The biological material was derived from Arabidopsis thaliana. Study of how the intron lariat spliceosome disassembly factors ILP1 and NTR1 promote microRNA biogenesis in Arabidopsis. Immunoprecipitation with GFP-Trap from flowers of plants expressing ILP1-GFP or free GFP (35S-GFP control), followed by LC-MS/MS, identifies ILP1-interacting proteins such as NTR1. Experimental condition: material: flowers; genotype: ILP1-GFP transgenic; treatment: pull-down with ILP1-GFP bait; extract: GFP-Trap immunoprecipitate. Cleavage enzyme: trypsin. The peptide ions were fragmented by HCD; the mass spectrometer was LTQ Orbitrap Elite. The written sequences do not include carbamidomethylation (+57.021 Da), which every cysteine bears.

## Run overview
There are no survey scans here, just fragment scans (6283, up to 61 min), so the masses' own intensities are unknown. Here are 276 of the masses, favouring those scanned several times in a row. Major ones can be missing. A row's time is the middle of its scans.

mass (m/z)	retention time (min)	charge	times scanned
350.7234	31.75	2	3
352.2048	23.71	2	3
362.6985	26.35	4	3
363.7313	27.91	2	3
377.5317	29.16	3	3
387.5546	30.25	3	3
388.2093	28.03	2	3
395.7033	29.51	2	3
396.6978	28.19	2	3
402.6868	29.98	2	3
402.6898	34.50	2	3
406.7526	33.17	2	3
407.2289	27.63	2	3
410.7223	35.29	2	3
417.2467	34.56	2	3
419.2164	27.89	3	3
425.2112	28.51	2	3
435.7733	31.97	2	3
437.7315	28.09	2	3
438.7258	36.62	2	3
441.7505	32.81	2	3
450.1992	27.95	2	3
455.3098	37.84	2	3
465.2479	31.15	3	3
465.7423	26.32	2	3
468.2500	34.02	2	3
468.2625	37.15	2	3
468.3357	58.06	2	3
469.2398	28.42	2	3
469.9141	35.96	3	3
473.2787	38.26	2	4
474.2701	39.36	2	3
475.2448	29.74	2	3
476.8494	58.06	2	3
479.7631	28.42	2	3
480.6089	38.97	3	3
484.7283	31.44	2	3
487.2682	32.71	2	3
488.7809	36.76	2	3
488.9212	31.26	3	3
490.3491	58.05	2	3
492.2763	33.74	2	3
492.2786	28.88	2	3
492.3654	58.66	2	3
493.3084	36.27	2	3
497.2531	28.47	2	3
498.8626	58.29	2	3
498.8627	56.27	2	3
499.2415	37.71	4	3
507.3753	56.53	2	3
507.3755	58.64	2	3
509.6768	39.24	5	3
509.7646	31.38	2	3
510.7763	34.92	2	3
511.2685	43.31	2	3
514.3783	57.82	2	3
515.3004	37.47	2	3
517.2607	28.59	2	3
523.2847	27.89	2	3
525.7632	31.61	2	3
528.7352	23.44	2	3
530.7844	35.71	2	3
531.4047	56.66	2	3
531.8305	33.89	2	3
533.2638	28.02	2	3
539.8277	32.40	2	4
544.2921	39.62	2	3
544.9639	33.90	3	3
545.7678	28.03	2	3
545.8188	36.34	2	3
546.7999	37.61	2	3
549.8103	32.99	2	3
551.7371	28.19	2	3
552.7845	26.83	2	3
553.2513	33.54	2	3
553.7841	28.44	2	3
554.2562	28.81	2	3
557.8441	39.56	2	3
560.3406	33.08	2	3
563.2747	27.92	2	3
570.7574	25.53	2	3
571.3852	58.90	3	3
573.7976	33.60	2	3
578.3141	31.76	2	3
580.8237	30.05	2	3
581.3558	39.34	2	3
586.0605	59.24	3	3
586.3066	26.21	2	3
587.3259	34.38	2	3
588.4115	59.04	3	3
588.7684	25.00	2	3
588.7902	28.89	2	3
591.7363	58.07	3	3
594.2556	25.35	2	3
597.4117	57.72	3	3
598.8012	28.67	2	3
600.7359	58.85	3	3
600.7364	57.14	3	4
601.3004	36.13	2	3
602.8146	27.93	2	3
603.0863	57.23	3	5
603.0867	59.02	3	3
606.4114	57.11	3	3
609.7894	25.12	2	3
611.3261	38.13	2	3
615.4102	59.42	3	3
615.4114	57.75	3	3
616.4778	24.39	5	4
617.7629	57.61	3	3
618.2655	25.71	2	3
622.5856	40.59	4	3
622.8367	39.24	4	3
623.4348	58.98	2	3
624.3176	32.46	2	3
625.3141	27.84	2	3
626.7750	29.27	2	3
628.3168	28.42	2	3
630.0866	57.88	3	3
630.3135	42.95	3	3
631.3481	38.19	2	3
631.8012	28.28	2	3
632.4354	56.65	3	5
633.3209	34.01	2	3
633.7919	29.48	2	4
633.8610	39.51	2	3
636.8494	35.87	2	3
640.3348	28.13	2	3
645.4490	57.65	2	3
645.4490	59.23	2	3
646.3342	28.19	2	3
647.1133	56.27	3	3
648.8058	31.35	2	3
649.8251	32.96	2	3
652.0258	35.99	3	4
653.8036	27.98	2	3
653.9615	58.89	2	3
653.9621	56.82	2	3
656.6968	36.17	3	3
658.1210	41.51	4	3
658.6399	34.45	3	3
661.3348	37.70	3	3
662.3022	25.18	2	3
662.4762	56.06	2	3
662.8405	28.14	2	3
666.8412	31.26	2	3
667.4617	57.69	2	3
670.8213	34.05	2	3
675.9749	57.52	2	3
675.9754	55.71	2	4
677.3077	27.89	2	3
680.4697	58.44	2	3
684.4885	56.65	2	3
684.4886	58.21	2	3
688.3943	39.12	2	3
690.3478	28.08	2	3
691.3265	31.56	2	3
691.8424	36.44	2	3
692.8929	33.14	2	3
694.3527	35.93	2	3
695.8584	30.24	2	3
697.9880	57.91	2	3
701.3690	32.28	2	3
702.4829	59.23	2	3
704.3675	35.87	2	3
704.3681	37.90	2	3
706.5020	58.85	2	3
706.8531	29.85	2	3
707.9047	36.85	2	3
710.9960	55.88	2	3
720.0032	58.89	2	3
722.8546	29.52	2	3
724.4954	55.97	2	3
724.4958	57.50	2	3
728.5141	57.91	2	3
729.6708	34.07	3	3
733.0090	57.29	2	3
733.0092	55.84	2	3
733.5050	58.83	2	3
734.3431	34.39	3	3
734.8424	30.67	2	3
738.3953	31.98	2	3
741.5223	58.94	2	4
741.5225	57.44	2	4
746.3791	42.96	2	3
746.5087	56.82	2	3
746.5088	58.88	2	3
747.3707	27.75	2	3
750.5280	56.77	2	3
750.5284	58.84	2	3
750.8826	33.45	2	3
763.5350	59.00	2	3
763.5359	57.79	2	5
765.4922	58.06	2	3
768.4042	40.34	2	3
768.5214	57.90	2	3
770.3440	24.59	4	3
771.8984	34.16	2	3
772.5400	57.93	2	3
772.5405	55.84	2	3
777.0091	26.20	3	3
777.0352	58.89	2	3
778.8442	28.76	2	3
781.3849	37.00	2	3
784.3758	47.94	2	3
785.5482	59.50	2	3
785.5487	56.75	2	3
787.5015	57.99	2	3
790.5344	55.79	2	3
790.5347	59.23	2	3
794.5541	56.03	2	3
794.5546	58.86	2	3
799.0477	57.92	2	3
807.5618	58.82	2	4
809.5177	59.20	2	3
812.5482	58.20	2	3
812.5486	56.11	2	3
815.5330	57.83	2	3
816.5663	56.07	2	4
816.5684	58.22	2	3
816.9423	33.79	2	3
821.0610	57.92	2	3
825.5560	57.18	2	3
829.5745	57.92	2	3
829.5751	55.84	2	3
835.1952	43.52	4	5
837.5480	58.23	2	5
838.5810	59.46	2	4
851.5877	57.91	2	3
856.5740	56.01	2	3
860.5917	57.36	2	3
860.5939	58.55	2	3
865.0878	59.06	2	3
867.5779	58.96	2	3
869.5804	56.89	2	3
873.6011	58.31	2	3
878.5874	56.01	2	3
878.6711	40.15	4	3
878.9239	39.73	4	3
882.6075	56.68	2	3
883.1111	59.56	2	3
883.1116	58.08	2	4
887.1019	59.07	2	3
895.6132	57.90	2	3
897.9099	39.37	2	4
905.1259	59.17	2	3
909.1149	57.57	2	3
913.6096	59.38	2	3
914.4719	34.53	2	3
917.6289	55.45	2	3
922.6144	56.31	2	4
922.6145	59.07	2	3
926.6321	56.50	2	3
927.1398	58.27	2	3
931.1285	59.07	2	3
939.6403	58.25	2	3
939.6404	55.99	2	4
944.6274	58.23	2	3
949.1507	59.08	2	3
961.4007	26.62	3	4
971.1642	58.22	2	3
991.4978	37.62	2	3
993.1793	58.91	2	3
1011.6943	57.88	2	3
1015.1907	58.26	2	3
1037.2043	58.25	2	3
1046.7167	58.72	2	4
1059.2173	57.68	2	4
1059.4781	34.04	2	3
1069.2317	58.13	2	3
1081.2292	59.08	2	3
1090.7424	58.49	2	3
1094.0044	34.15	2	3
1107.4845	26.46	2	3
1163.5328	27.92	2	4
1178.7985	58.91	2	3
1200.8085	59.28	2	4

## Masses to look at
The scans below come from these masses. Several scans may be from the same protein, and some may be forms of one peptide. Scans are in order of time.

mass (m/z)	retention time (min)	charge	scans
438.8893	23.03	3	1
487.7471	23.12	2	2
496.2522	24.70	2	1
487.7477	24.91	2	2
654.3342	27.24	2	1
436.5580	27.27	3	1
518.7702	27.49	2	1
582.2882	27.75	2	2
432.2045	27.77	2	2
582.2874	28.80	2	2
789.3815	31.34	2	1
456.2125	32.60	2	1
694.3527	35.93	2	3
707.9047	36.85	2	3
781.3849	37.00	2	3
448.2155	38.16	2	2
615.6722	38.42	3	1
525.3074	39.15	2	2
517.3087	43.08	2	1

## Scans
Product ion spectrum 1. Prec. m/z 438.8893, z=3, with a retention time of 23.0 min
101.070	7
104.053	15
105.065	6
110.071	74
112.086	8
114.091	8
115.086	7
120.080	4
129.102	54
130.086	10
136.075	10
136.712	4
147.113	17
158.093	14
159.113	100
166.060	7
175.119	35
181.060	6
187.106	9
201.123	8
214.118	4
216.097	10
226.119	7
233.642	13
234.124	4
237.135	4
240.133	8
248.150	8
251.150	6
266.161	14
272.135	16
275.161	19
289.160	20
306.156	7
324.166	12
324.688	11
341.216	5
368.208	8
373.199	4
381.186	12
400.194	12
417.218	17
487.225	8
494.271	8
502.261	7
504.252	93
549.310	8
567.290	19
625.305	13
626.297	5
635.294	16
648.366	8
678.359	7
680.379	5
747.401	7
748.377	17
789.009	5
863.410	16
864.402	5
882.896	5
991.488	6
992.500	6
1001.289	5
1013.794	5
Fragment assignments: 101.070 -> Q immonium, 104.053 -> M immonium, 110.071 -> H immonium, 112.086 -> R-NH3 immonium, 158.093 -> y1-NH3+, 159.113 -> a2+, 175.119 -> y1+, 187.106 -> b2+, 216.097 -> internal-SQ, 237.135 -> internal-VH, 266.161 -> internal-HK, 272.135 -> y2-NH3+, 289.160 -> y2+, 306.156 -> b3-H2O+, 324.166 -> b3+, 381.186 -> internal-HKD, 400.194 -> y3-NH3+, 417.218 -> y3+, 487.225 -> y4-NH3+, 494.271 -> internal-HKDL, 504.252 -> y4+, 567.290 -> b5+, 635.294 -> y5+, 680.379 -> b6+, 748.377 -> y6+, 863.410 -> y7+, 991.488 -> y8+
Putative IDs:
1. SVHKDLMSQNR (99%)

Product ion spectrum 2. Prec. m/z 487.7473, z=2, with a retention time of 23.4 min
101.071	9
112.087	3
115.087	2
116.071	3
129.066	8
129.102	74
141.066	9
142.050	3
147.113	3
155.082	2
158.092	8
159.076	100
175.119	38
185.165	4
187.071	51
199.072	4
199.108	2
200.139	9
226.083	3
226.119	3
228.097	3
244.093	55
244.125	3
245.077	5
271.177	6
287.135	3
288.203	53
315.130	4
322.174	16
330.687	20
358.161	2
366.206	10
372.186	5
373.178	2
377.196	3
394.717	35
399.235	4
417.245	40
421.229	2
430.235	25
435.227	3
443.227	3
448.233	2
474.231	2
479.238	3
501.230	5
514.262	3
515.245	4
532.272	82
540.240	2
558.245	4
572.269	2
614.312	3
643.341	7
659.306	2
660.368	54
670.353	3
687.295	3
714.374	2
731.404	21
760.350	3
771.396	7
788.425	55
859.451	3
Fragment assignments: 101.071 -> internal-AG-CO, 112.087 -> R-NH3 immonium, 129.066 -> internal-AG, 158.092 -> y1-NH3+, 159.076 -> a2+, 175.119 -> y1+, 187.071 -> b2+, 200.139 -> internal-AK, 226.083 -> b3-H2O+, 244.093 -> b3+, 245.077 -> internal-DE, 271.177 -> y2-NH3+, 287.135 -> a4+, 288.203 -> y2+, 315.130 -> b4+, 322.174 -> y5-NH3++, 330.687 -> y5++, 358.161 -> internal-DEL, 366.206 -> y6++, 372.186 -> internal-GAKD, 394.717 -> y7++, 399.235 -> y3-H2O+, 417.245 -> y3+, 421.229 -> y8-H2O++, 430.235 -> y8++, 443.227 -> b5+, 479.238 -> prec-NH3++, 514.262 -> y4-H2O+, 515.245 -> y4-NH3+, 532.272 -> y4+, 540.240 -> b6-H2O+, 643.341 -> y5-NH3+, 660.368 -> y5+, 687.295 -> b7+, 714.374 -> y6-NH3+, 731.404 -> y6+, 771.396 -> y7-NH3+, 788.425 -> y7+
Putative IDs:
1. DAGAKDELR (99%)

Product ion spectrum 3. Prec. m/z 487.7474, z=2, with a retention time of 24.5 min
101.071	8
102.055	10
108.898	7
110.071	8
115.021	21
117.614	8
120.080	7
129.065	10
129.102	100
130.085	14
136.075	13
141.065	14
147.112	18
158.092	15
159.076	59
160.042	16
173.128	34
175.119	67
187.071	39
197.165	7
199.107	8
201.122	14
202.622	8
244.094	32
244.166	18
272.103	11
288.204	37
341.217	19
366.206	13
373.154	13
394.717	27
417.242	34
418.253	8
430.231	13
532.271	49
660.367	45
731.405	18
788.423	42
Same precursor as scan 2. Shared peaks include scan 2's y3+, y4+, y5+, y6+, y6++, y7+, y7++ and y8++.
Fragment assignments: 101.071 -> internal-AG-CO, 102.055 -> E immonium, 129.065 -> internal-AG, 158.092 -> y1-NH3+, 159.076 -> a2+, 175.119 -> y1+, 187.071 -> b2+, 244.094 -> b3+, 288.204 -> y2+, 366.206 -> y6++, 394.717 -> y7++, 417.242 -> y3+, 430.231 -> y8++, 532.271 -> y4+, 660.367 -> y5+, 731.405 -> y6+, 788.423 -> y7+
Putative IDs:
1. DAGAKDELR (99%)

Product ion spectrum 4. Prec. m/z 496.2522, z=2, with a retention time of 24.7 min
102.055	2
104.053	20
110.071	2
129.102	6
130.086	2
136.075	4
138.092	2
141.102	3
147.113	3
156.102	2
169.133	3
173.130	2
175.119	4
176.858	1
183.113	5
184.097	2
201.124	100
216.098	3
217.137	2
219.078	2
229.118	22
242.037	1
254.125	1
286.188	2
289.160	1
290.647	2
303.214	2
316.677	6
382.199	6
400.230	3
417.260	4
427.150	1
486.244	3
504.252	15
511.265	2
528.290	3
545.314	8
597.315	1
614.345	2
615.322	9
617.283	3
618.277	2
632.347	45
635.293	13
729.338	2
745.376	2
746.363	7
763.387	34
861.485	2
Fragment assignments: 104.053 -> M immonium, 129.102 -> y1-H2O+, 130.086 -> y1-NH3+, 147.113 -> y1+, 201.124 -> a2+, 216.098 -> internal-SQ, 219.078 -> internal-MS, 229.118 -> b2+, 286.188 -> y2-NH3+, 303.214 -> y2+, 316.677 -> y5++, 382.199 -> y6++, 400.230 -> y3-NH3+, 417.260 -> y3+, 486.244 -> internal-SQNR, 528.290 -> y4-NH3+, 545.314 -> y4+, 615.322 -> y5-NH3+, 632.347 -> y5+, 745.376 -> y6-H2O+, 746.363 -> y6-NH3+, 763.387 -> y6+
Putative IDs:
1. DLMSQNRK (98%)

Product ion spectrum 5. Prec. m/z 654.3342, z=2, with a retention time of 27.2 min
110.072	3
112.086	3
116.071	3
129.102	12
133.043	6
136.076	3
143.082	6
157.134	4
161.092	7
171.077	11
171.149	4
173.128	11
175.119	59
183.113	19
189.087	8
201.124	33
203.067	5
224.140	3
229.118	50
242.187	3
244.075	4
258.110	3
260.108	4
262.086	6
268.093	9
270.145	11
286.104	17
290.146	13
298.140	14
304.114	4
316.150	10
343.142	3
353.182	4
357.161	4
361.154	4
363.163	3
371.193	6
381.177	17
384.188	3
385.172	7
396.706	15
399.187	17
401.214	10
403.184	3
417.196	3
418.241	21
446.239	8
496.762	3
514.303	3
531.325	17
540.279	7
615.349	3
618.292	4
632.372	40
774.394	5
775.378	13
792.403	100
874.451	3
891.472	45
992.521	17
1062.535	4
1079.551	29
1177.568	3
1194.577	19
Fragment assignments: 112.086 -> R-NH3 immonium, 133.043 -> C(cam) immonium, 161.092 -> internal-ST-CO, 171.077 -> internal-ST-H2O, 175.119 -> y1+, 189.087 -> internal-ST, 201.124 -> a2+, 203.067 -> internal-DS, 229.118 -> b2+, 242.187 -> internal-IK, 244.075 -> internal-CT-H2O, 260.108 -> internal-VC, 262.086 -> internal-CT, 286.104 -> internal-DST-H2O, 290.146 -> y2+, 298.140 -> b3-H2O+, 304.114 -> internal-DST, 316.150 -> b3+, 343.142 -> internal-TVC-H2O, 361.154 -> internal-TVC, 396.706 -> y6++, 399.187 -> b4-H2O+, 401.214 -> y3-NH3+, 403.184 -> internal-DSTV, 417.196 -> b4+, 418.241 -> y3+, 446.239 -> y7++, 496.762 -> y8++, 514.303 -> y4-NH3+, 531.325 -> y4+, 540.279 -> y9++, 615.349 -> y5-NH3+, 632.372 -> y5+, 774.394 -> y6-H2O+, 775.378 -> y6-NH3+, 792.403 -> y6+, 874.451 -> y7-NH3+, 891.472 -> y7+, 992.521 -> y8+, 1079.551 -> y9+, 1194.577 -> y10+
Putative IDs:
1. LDSTVCTIKDR (99%)

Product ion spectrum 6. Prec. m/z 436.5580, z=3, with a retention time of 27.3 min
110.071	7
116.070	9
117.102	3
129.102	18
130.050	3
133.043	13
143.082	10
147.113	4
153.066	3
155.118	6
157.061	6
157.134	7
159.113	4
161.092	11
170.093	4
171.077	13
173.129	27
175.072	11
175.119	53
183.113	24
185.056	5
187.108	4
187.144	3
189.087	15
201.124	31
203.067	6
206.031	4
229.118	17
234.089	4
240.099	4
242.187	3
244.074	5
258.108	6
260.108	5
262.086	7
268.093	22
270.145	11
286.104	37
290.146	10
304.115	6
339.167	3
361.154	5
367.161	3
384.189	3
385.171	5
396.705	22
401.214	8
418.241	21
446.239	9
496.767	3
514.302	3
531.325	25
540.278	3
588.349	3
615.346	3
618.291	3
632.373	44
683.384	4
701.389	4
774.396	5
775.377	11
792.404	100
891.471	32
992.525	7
Same neutral mass as scan 5, at another charge and at about the same time. Shared peaks include that scan's y5+, y6+, y6++, y7+, y7++, y8+, y8++ and y9++.
Fragment assignments: 133.043 -> C(cam) immonium, 161.092 -> internal-ST-CO, 171.077 -> internal-ST-H2O, 175.072 -> internal-DS-CO, 175.119 -> y1+, 185.056 -> internal-DS-H2O, 189.087 -> internal-ST, 201.124 -> a2+, 203.067 -> internal-DS, 229.118 -> b2+, 234.089 -> internal-CT-CO, 242.187 -> internal-IK, 244.074 -> internal-CT-H2O, 260.108 -> internal-VC, 262.086 -> internal-CT, 286.104 -> internal-DST-H2O, 290.146 -> y2+, 304.115 -> internal-DST, 361.154 -> internal-TVC, 396.705 -> y6++, 401.214 -> y3-NH3+, 418.241 -> y3+, 446.239 -> y7++, 496.767 -> y8++, 514.302 -> y4-NH3+, 531.325 -> y4+, 540.278 -> y9++, 615.346 -> y5-NH3+, 632.373 -> y5+, 774.396 -> y6-H2O+, 775.377 -> y6-NH3+, 792.404 -> y6+, 891.471 -> y7+, 992.525 -> y8+
Putative IDs:
1. LDSTVCTIKDR (99%)

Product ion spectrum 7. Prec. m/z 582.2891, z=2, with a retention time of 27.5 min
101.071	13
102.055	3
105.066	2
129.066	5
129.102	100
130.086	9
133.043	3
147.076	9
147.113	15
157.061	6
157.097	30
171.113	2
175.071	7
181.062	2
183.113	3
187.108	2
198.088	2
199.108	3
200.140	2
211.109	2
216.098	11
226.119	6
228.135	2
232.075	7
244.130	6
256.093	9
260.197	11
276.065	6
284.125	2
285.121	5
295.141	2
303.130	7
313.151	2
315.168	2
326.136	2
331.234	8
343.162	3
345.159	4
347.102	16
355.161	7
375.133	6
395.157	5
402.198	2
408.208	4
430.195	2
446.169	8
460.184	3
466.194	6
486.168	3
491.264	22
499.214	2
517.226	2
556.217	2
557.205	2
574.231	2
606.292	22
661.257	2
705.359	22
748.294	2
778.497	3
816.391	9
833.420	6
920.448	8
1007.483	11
Fragment assignments: 101.071 -> Q immonium, 129.102 -> a2+, 130.086 -> y1-NH3+, 133.043 -> C(cam) immonium, 147.076 -> internal-SS-CO, 147.113 -> y1+, 157.061 -> internal-SS-H2O, 157.097 -> b2+, 175.071 -> internal-SS, 187.108 -> internal-VS, 198.088 -> internal-SQ-H2O, 200.140 -> internal-QV-CO, 216.098 -> internal-SQ, 226.119 -> b3-H2O+, 228.135 -> internal-QV, 232.075 -> internal-CA, 244.130 -> b3+, 260.197 -> y2+, 276.065 -> internal-DC, 285.121 -> internal-SSQ-H2O, 303.130 -> internal-SSQ, 313.151 -> b4-H2O+, 315.168 -> internal-SQV, 331.234 -> y3+, 343.162 -> internal-QVD, 345.159 -> internal-CAI, 347.102 -> internal-DCA, 375.133 -> internal-VDC, 402.198 -> internal-VSSQ, 408.208 -> y7-H2O++, 430.195 -> internal-SQVD, 446.169 -> internal-VDCA, 460.184 -> internal-DCAI, 491.264 -> y4+, 606.292 -> y5+, 705.359 -> y6+, 816.391 -> y7-NH3+, 833.420 -> y7+, 920.448 -> y8+, 1007.483 -> y9+
Putative IDs:
1. GVSSQVDCAIK (99%)

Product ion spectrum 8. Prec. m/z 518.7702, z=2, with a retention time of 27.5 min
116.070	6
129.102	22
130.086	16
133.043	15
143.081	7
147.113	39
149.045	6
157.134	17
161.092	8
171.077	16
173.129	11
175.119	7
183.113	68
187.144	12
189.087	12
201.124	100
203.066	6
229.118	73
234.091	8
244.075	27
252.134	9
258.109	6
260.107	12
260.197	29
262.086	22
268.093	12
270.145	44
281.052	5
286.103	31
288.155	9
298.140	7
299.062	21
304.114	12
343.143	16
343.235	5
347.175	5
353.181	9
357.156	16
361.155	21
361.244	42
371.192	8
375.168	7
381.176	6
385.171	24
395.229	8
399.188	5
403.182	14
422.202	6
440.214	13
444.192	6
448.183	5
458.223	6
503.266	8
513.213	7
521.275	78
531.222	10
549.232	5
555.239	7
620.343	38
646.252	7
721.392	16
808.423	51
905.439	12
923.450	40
Relative to scan 6, this peptide measures about 271.13 Da lighter. Recurring here: that scan's b2+. Shifted by that mass: scan 6's y3+ to 147.113 (y1+ here), y4+ to 260.197 (y2+ here), y5+ to 361.244 (y3+ here), y6+ to 521.275 (y4+ here), y7+ to 620.343 (y5+ here).
Fragment assignments: 129.102 -> y1-H2O+, 130.086 -> y1-NH3+, 133.043 -> C(cam) immonium, 147.113 -> y1+, 161.092 -> internal-ST-CO, 171.077 -> internal-ST-H2O, 189.087 -> internal-ST, 201.124 -> a2+, 203.066 -> internal-DS, 229.118 -> b2+, 234.091 -> internal-CT-CO, 244.075 -> internal-CT-H2O, 252.134 -> y4-H2O++, 260.107 -> internal-VC, 260.197 -> y2+, 262.086 -> internal-CT, 286.103 -> internal-DST-H2O, 288.155 -> a3+, 298.140 -> b3-H2O+, 304.114 -> internal-DST, 343.143 -> internal-TVC-H2O, 343.235 -> y3-H2O+, 361.155 -> internal-TVC, 361.244 -> y3+, 375.168 -> internal-CTI, 399.188 -> b4-H2O+, 403.182 -> internal-DSTV, 448.183 -> internal-STVC, 503.266 -> y4-H2O+, 521.275 -> y4+, 620.343 -> y5+, 721.392 -> y6+, 808.423 -> y7+, 905.439 -> y8-H2O+, 923.450 -> y8+
Putative IDs:
1. LDSTVCTIK (99%)

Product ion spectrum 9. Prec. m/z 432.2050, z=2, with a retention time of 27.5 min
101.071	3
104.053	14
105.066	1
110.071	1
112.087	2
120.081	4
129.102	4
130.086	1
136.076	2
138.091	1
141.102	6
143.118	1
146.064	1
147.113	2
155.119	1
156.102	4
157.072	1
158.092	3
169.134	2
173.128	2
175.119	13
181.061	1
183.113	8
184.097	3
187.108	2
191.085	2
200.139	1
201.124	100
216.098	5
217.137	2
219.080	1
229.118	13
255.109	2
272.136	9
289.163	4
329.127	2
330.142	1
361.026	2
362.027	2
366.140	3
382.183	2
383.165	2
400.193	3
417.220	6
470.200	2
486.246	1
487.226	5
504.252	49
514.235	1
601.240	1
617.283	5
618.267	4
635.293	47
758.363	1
Relative to scan 4, this peptide measures about 128.09 Da lighter. The peaks in common include scan 4's b2+. Shifted by that mass: that scan's y2+ to 175.119 (y1+ here), y3+ to 289.163 (y2+ here), y4+ to 417.220 (y3+ here), y5+ to 504.252 (y4+ here), y6+ to 635.293 (y5+ here).
Fragment assignments: 101.071 -> Q immonium, 104.053 -> M immonium, 112.087 -> R-NH3 immonium, 158.092 -> y1-NH3+, 175.119 -> y1+, 191.085 -> internal-MS-CO, 201.124 -> a2+, 216.098 -> internal-SQ, 219.080 -> internal-MS, 229.118 -> b2+, 272.136 -> y2-NH3+, 289.163 -> y2+, 330.142 -> internal-SQN, 400.193 -> y3-NH3+, 417.220 -> y3+, 486.246 -> y4-H2O+, 487.226 -> y4-NH3+, 504.252 -> y4+, 617.283 -> y5-H2O+, 618.267 -> y5-NH3+, 635.293 -> y5+
Putative IDs:
1. DLMSQNR (99%)

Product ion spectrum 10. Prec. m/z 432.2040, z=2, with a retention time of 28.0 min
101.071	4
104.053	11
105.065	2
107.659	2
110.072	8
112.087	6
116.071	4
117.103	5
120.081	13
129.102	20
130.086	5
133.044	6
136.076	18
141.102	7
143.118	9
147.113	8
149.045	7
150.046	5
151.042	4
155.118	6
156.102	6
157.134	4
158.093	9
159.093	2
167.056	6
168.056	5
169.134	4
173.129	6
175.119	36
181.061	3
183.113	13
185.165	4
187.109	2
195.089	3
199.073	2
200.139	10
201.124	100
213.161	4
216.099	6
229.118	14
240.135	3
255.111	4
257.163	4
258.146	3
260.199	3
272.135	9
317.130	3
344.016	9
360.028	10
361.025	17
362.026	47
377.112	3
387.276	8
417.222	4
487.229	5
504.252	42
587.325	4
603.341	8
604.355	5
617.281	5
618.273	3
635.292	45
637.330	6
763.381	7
The same precursor as scan 9. Shared peaks include that scan's b2+, y1+, y3+, y4+ and y5+.
Fragment assignments: 101.071 -> Q immonium, 104.053 -> M immonium, 112.087 -> R-NH3 immonium, 158.093 -> y1-NH3+, 175.119 -> y1+, 201.124 -> a2+, 216.099 -> internal-SQ, 229.118 -> b2+, 272.135 -> y2-NH3+, 417.222 -> y3+, 487.229 -> y4-NH3+, 504.252 -> y4+, 617.281 -> y5-H2O+, 635.292 -> y5+
Putative IDs:
1. DLMSQNR (95%)

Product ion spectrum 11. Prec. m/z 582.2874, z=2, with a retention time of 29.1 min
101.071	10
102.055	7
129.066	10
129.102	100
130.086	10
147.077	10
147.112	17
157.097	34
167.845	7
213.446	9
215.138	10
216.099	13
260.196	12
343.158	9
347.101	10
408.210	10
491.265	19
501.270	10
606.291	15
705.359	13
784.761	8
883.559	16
Same precursor as scan 7, but 2 min later. Recurring here: that scan's b2+, y1+, y2+, y4+, y5+ and y6+.
Fragment assignments: 101.071 -> Q immonium, 129.102 -> a2+, 130.086 -> y1-NH3+, 147.112 -> y1+, 157.097 -> b2+, 216.099 -> internal-SQ, 260.196 -> y2+, 343.158 -> internal-QVD, 347.101 -> internal-DCA, 408.210 -> y7-H2O++, 491.265 -> y4+, 606.291 -> y5+, 705.359 -> y6+
Putative IDs:
1. GVSSQVDCAIK (99%)

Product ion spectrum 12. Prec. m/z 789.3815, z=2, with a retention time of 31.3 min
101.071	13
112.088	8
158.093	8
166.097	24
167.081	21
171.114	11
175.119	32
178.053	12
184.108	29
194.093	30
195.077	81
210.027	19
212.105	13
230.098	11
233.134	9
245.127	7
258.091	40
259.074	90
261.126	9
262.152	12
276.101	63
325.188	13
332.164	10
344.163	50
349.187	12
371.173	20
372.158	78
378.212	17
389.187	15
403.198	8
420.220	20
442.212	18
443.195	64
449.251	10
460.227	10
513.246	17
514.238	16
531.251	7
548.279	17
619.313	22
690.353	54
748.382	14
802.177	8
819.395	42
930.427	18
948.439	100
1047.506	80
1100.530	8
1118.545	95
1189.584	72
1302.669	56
Fragment assignments: 101.071 -> a1+, 112.088 -> R-NH3 immonium, 158.093 -> y1-NH3+, 171.114 -> internal-AV, 175.119 -> y1+, 212.105 -> b2-CH4SO+, 233.134 -> internal-M[Oxidation]I-CO, 245.127 -> y2-NH3+, 258.091 -> b2-H2O+, 259.074 -> b2-NH3+, 261.126 -> internal-M[Oxidation]I, 262.152 -> y2+, 276.101 -> b2+, 325.188 -> b3-CH4SO+, 332.164 -> internal-M[Oxidation]IA, 349.187 -> y3+, 371.173 -> b3-H2O+, 372.158 -> b3-NH3+, 389.187 -> b3+, 403.198 -> y4-NH3+, 420.220 -> y4+, 442.212 -> b4-H2O+, 443.195 -> b4-NH3+, 460.227 -> b4+, 513.246 -> b5-H2O+, 514.238 -> b5-NH3+, 548.279 -> y5+, 619.313 -> y6+, 690.353 -> y7+, 819.395 -> y8+, 930.427 -> y9-H2O+, 948.439 -> y9+, 1047.506 -> y10+, 1100.530 -> y11-H2O+, 1118.545 -> y11+, 1189.584 -> y12+, 1302.669 -> y13+
Putative IDs:
1. QM[Oxidation]IAAVEEAAQASSR (99%)

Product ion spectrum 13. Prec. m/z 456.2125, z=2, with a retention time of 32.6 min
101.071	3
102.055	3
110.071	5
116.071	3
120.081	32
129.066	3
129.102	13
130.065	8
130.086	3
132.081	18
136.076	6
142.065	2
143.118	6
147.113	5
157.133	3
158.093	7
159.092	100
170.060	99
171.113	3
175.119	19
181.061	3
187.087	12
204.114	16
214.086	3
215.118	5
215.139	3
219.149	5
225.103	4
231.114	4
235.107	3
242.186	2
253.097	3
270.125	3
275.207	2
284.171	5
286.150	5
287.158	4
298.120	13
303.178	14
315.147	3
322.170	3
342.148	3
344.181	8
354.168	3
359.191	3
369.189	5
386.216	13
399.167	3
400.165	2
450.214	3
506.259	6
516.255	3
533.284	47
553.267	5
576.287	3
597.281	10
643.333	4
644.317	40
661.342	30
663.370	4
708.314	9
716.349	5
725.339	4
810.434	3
Fragment assignments: 101.071 -> Q immonium, 120.081 -> F immonium, 158.093 -> y1-NH3+, 159.092 -> W immonium, 175.119 -> y1+, 286.150 -> y3-NH3+, 298.120 -> b2-NH3+, 303.178 -> y3+, 315.147 -> b2+, 386.216 -> y4-CH4SO+, 450.214 -> y4+, 533.284 -> y5-CH4SO+, 597.281 -> y5+, 661.342 -> y6-CH4SO+, 708.314 -> y6-NH3+, 725.339 -> y6+
Putative IDs:
1. WQFM[Oxidation]GAR (99%)

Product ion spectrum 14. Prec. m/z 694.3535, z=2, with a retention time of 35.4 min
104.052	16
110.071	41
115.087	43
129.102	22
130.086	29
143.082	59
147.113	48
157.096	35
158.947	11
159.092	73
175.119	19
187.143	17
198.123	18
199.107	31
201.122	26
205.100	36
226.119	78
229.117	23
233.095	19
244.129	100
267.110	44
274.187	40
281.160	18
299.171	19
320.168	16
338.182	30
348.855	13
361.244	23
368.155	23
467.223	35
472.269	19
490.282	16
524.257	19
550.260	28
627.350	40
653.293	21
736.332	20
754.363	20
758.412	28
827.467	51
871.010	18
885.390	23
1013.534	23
Fragment assignments: 104.052 -> M immonium, 110.071 -> H immonium, 115.087 -> a2+, 129.102 -> y1-H2O+, 130.086 -> y1-NH3+, 143.082 -> b2+, 147.113 -> y1+, 159.092 -> W immonium, 201.122 -> internal-SL, 205.100 -> internal-TM-CO, 226.119 -> b3-H2O+, 233.095 -> internal-TM, 244.129 -> b3+, 267.110 -> internal-HE, 338.182 -> internal-SLH, 361.244 -> y3+, 368.155 -> internal-HET, 467.223 -> internal-SLHE, 472.269 -> y4-H2O+, 490.282 -> y4+, 627.350 -> y5+, 827.467 -> y7+, 1013.534 -> y8+
Putative IDs:
1. AATMWSLHETIK (98%)

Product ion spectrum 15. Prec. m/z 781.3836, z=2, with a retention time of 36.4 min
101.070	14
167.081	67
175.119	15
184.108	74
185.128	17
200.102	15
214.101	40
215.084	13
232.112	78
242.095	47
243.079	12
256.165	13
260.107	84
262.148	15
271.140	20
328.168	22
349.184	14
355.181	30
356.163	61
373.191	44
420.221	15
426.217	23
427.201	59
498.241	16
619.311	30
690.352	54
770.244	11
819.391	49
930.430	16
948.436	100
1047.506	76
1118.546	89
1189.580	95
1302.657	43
Compared with scan 12, this peptide measures about 16.00 Da lighter. Shared peaks include that scan's y6+, y7+, y8+, y9+, y10+, y11+, y12+ and y13+. Shifted by that mass: scan 12's b2+ to 260.107, b3+ to 373.191.
Fragment assignments: 101.070 -> a1+, 175.119 -> y1+, 185.128 -> internal-IA, 200.102 -> internal-AQ, 232.112 -> a2+, 242.095 -> b2-H2O+, 243.079 -> b2-NH3+, 256.165 -> internal-IAA, 260.107 -> b2+, 262.148 -> y2+, 271.140 -> internal-AAQ, 349.184 -> y3+, 355.181 -> b3-H2O+, 356.163 -> b3-NH3+, 373.191 -> b3+, 420.221 -> y4+, 426.217 -> b4-H2O+, 427.201 -> b4-NH3+, 498.241 -> b5-NH3+, 619.311 -> y6+, 690.352 -> y7+, 819.391 -> y8+, 930.430 -> y9-H2O+, 948.436 -> y9+, 1047.506 -> y10+, 1118.546 -> y11+, 1189.580 -> y12+, 1302.657 -> y13+
Putative IDs:
1. QMIAAVEEAAQASSR (99%)

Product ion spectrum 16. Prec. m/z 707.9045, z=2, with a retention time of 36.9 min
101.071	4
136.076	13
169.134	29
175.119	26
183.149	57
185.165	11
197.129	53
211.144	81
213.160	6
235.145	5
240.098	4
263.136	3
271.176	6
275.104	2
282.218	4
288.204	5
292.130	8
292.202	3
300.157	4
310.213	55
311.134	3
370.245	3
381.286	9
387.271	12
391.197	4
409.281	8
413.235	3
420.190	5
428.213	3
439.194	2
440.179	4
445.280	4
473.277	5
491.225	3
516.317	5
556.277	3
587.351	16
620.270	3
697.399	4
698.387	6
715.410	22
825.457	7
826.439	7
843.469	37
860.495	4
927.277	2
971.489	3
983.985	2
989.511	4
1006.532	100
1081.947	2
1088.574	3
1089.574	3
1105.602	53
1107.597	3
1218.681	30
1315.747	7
Fragment assignments: 101.071 -> Q immonium, 136.076 -> Y immonium, 169.134 -> a2+, 175.119 -> y1+, 183.149 -> internal-PL-CO, 185.165 -> internal-LV-CO, 197.129 -> b2+, 211.144 -> internal-PL, 213.160 -> internal-LV, 271.176 -> y2-NH3+, 282.218 -> a3+, 288.204 -> y2+, 292.130 -> internal-YQ, 292.202 -> b3-H2O+, 300.157 -> internal-AEV, 310.213 -> b3+, 370.245 -> y3-NH3+, 381.286 -> a4+, 387.271 -> y3+, 391.197 -> internal-VYQ, 409.281 -> b4+, 413.235 -> y7-H2O++, 420.190 -> internal-YQQ, 428.213 -> internal-QAEV, 473.277 -> internal-PLVY, 491.225 -> internal-YQQA, 516.317 -> y4+, 587.351 -> y5+, 697.399 -> y6-H2O+, 698.387 -> y6-NH3+, 715.410 -> y6+, 825.457 -> y7-H2O+, 826.439 -> y7-NH3+, 843.469 -> y7+, 989.511 -> y8-NH3+, 1006.532 -> y8+, 1088.574 -> y9-NH3+, 1089.574 -> y9-NH3+ 13C, 1105.602 -> y9+, 1218.681 -> y10+, 1315.747 -> y11+
Putative IDs:
1. VPLVYQQAEVIR (99%)

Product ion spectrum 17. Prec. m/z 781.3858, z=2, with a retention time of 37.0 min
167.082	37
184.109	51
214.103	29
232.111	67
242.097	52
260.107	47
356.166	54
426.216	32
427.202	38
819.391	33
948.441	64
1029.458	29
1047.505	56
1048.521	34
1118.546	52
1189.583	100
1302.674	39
Same precursor as scan 15. Shared peaks include that scan's b2+, y8+, y9+, y10+, y11+, y12+ and y13+.
Fragment assignments: 232.111 -> a2+, 242.097 -> b2-H2O+, 260.107 -> b2+, 356.166 -> b3-NH3+, 426.216 -> b4-H2O+, 427.202 -> b4-NH3+, 819.391 -> y8+, 948.441 -> y9+, 1047.505 -> y10+, 1118.546 -> y11+, 1189.583 -> y12+, 1302.674 -> y13+
Putative IDs:
1. QMIAAVEEAAQASSR (90%)

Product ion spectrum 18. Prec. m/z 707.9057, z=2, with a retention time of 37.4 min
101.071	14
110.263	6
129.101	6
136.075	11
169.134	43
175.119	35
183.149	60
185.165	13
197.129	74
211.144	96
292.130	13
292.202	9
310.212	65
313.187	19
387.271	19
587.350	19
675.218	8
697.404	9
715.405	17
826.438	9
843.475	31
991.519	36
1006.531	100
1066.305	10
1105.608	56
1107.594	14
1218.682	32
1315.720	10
The same precursor as scan 16. Shared peaks include that scan's y1+, y3+, y5+, y6+, y7+, y8+, y9+ and y10+.
Fragment assignments: 101.071 -> Q immonium, 136.075 -> Y immonium, 169.134 -> a2+, 175.119 -> y1+, 183.149 -> internal-PL-CO, 197.129 -> b2+, 211.144 -> internal-PL, 292.130 -> internal-YQ, 292.202 -> b3-H2O+, 310.212 -> b3+, 387.271 -> y3+, 587.350 -> y5+, 697.404 -> y6-H2O+, 715.405 -> y6+, 826.438 -> y7-NH3+, 843.475 -> y7+, 1006.531 -> y8+, 1105.608 -> y9+, 1218.682 -> y10+
Putative IDs:
1. VPLVYQQAEVIR (99%)

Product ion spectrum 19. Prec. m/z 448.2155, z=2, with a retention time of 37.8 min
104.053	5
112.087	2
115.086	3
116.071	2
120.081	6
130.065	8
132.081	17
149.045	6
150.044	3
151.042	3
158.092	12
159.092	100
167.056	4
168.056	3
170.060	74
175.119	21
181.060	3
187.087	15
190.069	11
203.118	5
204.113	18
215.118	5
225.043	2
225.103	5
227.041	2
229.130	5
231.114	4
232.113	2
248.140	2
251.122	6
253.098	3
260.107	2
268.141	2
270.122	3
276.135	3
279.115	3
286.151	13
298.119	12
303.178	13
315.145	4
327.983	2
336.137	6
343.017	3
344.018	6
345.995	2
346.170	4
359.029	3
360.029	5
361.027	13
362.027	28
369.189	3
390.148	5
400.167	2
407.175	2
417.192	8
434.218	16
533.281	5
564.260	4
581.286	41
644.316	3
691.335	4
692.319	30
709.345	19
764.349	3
Compared with scan 13, this peptide measures about 15.99 Da lighter. Recurring here: scan 13's b2+, y1+ and y3+. Moved by the same mass: that scan's y4+ to 434.218, y5+ to 581.286, y6+ to 709.345.
Fragment assignments: 104.053 -> M immonium, 112.087 -> R-NH3 immonium, 120.081 -> F immonium, 158.092 -> y1-NH3+, 159.092 -> W immonium, 175.119 -> y1+, 229.130 -> y2-NH3+, 248.140 -> internal-QF-CO, 251.122 -> internal-FM-CO, 260.107 -> internal-MGA, 276.135 -> internal-QF, 279.115 -> internal-FM, 286.151 -> y3-NH3+, 298.119 -> b2-NH3+, 303.178 -> y3+, 315.145 -> b2+, 336.137 -> internal-FMG, 407.175 -> internal-QFM, 417.192 -> y4-NH3+, 434.218 -> y4+, 564.260 -> y5-NH3+, 581.286 -> y5+, 692.319 -> y6-NH3+, 709.345 -> y6+
Putative IDs:
1. WQFMGAR (99%)

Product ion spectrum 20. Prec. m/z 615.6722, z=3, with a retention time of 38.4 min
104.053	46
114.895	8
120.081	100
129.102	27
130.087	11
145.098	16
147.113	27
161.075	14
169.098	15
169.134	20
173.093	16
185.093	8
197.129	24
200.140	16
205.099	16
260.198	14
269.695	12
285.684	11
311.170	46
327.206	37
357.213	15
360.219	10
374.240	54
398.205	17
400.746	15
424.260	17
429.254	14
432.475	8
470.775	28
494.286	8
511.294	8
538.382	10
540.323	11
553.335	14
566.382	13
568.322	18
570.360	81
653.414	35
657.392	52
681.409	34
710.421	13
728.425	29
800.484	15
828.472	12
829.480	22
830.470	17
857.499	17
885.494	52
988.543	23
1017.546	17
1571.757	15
Fragment assignments: 104.053 -> M immonium, 120.081 -> F immonium, 129.102 -> y1-H2O+, 130.087 -> y1-NH3+, 145.098 -> internal-TA-CO, 147.113 -> y1+, 169.098 -> internal-PA, 169.134 -> internal-PV-CO, 173.093 -> internal-TA, 185.093 -> internal-SP, 197.129 -> internal-PV, 205.099 -> internal-FG, 260.198 -> y2+, 285.684 -> y5++, 311.170 -> internal-PVN, 357.213 -> y3-NH3+, 374.240 -> y3+, 398.205 -> internal-SPVN, 540.323 -> a5+, 553.335 -> y5-NH3+, 568.322 -> b5+, 570.360 -> y5+, 657.392 -> y6+, 681.409 -> b6+, 710.421 -> y7-H2O+, 728.425 -> y7+, 828.472 -> b7+, 829.480 -> y8+, 857.499 -> a8+, 885.494 -> b8+, 1017.546 -> y10+
Putative IDs:
1. DKRPAIFGMTASPVNLK (99%)

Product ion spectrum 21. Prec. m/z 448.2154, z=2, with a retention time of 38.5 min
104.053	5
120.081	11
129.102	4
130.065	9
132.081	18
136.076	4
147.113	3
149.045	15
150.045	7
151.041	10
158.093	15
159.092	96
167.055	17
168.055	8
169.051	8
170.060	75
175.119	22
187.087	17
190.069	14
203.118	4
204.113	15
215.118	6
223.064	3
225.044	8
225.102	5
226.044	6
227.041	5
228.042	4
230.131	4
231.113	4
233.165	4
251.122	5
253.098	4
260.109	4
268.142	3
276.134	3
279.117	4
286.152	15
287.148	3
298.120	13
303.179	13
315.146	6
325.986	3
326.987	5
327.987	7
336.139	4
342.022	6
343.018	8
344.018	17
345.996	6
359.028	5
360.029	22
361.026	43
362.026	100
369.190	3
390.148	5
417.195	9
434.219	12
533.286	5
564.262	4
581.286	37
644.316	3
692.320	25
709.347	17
The same precursor as scan 19. The peaks in common include that scan's b2+, y1+, y3+, y4+, y5+ and y6+.
Fragment assignments: 104.053 -> M immonium, 120.081 -> F immonium, 158.093 -> y1-NH3+, 159.092 -> W immonium, 175.119 -> y1+, 260.109 -> internal-MGA, 286.152 -> y3-NH3+, 287.148 -> a2+, 298.120 -> b2-NH3+, 303.179 -> y3+, 315.146 -> b2+, 336.139 -> internal-FMG, 417.195 -> y4-NH3+, 434.219 -> y4+, 564.262 -> y5-NH3+, 581.286 -> y5+, 692.320 -> y6-NH3+, 709.347 -> y6+
Putative IDs:
1. WQFMGAR (99%)

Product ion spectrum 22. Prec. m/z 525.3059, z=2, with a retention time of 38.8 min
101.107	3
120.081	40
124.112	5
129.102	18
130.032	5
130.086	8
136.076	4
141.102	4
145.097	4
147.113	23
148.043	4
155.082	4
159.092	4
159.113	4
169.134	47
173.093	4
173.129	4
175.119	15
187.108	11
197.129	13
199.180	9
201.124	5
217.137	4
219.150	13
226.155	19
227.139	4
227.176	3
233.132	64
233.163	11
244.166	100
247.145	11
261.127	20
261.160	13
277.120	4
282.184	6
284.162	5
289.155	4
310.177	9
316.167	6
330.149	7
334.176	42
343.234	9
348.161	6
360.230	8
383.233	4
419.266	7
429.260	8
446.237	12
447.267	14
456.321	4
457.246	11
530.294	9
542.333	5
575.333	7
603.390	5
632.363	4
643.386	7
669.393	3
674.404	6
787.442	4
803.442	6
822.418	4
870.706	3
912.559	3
Fragment assignments: 101.107 -> K immonium, 120.081 -> F immonium, 129.102 -> y1-H2O+, 130.086 -> y1-NH3+, 147.113 -> y1+, 197.129 -> b2-CH4SO+, 226.155 -> y2-H2O+, 227.139 -> y2-NH3+, 233.132 -> a2+, 244.166 -> y2+, 261.127 -> b2+, 284.162 -> b3-CH4SO+, 316.167 -> internal-SVF-H2O, 330.149 -> b3-H2O+, 334.176 -> internal-SVF, 343.234 -> y3+, 348.161 -> b3+, 360.230 -> internal-VFL, 456.321 -> y4+, 530.294 -> b5-CH4SO+, 603.390 -> y5+, 643.386 -> b6-CH4SO+
Putative IDs:
1. M[Oxidation]LSVFLVPK (99%)

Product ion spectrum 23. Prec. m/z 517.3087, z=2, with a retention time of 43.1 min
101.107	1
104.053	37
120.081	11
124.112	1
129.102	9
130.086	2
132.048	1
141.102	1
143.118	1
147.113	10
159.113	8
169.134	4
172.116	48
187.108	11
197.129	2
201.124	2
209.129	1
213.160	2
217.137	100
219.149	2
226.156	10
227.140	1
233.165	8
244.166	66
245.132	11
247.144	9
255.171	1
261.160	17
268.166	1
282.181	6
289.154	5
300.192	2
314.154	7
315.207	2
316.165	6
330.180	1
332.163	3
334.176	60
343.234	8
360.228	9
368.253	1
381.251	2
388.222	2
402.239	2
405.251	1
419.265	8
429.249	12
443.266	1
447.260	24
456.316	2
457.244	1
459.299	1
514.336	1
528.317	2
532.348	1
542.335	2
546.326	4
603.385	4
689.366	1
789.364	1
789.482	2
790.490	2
Relative to scan 22, the neutral mass is about 15.99 Da lighter. Shared peaks include scan 22's y1+, y2+, y3+, y4+ and y5+. Shifted by that mass: scan 22's b2+ to 245.132, b3+ to 332.163.
Fragment assignments: 101.107 -> K immonium, 104.053 -> M immonium, 120.081 -> F immonium, 129.102 -> y1-H2O+, 130.086 -> y1-NH3+, 147.113 -> y1+, 159.113 -> internal-SV-CO, 169.134 -> internal-VP-CO, 187.108 -> internal-SV, 197.129 -> internal-VP, 201.124 -> internal-LS, 213.160 -> internal-LV, 217.137 -> a2+, 219.149 -> internal-VF-CO, 226.156 -> y2-H2O+, 227.140 -> y2-NH3+, 233.165 -> internal-FL-CO, 244.166 -> y2+, 245.132 -> b2+, 247.144 -> internal-VF, 261.160 -> internal-FL, 282.181 -> internal-LSV-H2O, 300.192 -> internal-LSV, 314.154 -> b3-H2O+, 316.165 -> internal-SVF-H2O, 332.163 -> b3+, 334.176 -> internal-SVF, 343.234 -> y3+, 360.228 -> internal-VFL, 447.260 -> internal-LSVF, 456.316 -> y4+, 459.299 -> internal-VFLV, 603.385 -> y5+, 789.482 -> y7+, 790.490 -> y7+ 13C
Putative IDs:
1. MLSVFLVPK (99%)

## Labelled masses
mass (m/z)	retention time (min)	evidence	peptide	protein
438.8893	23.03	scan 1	SVHKDLMSQNR	DCL1
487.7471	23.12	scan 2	DAGAKDELR	DCL1
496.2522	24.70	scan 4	DLMSQNRK	DCL1
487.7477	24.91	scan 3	DAGAKDELR	DCL1
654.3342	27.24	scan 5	LDSTVCTIKDR	DCL1
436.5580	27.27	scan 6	LDSTVCTIKDR	DCL1
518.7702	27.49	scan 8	LDSTVCTIK	DCL1
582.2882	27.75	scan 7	GVSSQVDCAIK	DCL1
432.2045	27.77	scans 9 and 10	DLMSQNR	DCL1
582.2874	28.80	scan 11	GVSSQVDCAIK	DCL1
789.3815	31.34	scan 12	QM[Oxidation]IAAVEEAAQASSR	DCL1
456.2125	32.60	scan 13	WQFM[Oxidation]GAR	DCL1
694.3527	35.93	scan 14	AATMWSLHETIK	DCL1
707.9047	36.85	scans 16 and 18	VPLVYQQAEVIR	DCL1
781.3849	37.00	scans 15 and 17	QMIAAVEEAAQASSR	DCL1
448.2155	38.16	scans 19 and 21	WQFMGAR	DCL1
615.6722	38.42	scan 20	DKRPAIFGMTASPVNLK	DCL1
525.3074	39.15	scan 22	M[Oxidation]LSVFLVPK	DCL1
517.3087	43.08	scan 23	MLSVFLVPK	DCL1

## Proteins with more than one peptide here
- Scans 1, 2, 3, 4, 5, 6, 7, 8, 9, 10, 11, 12, 13, 14, 15, 16, 17, 18, 19, 20, 21, 22 and 23: 13 peptides of Endoribonuclease Dicer homolog 1 (DCL1, Q9SP32). These scans cover residues 285-317, 403-430, 438-448, 468-494 and 498-513 of its 1909 residues.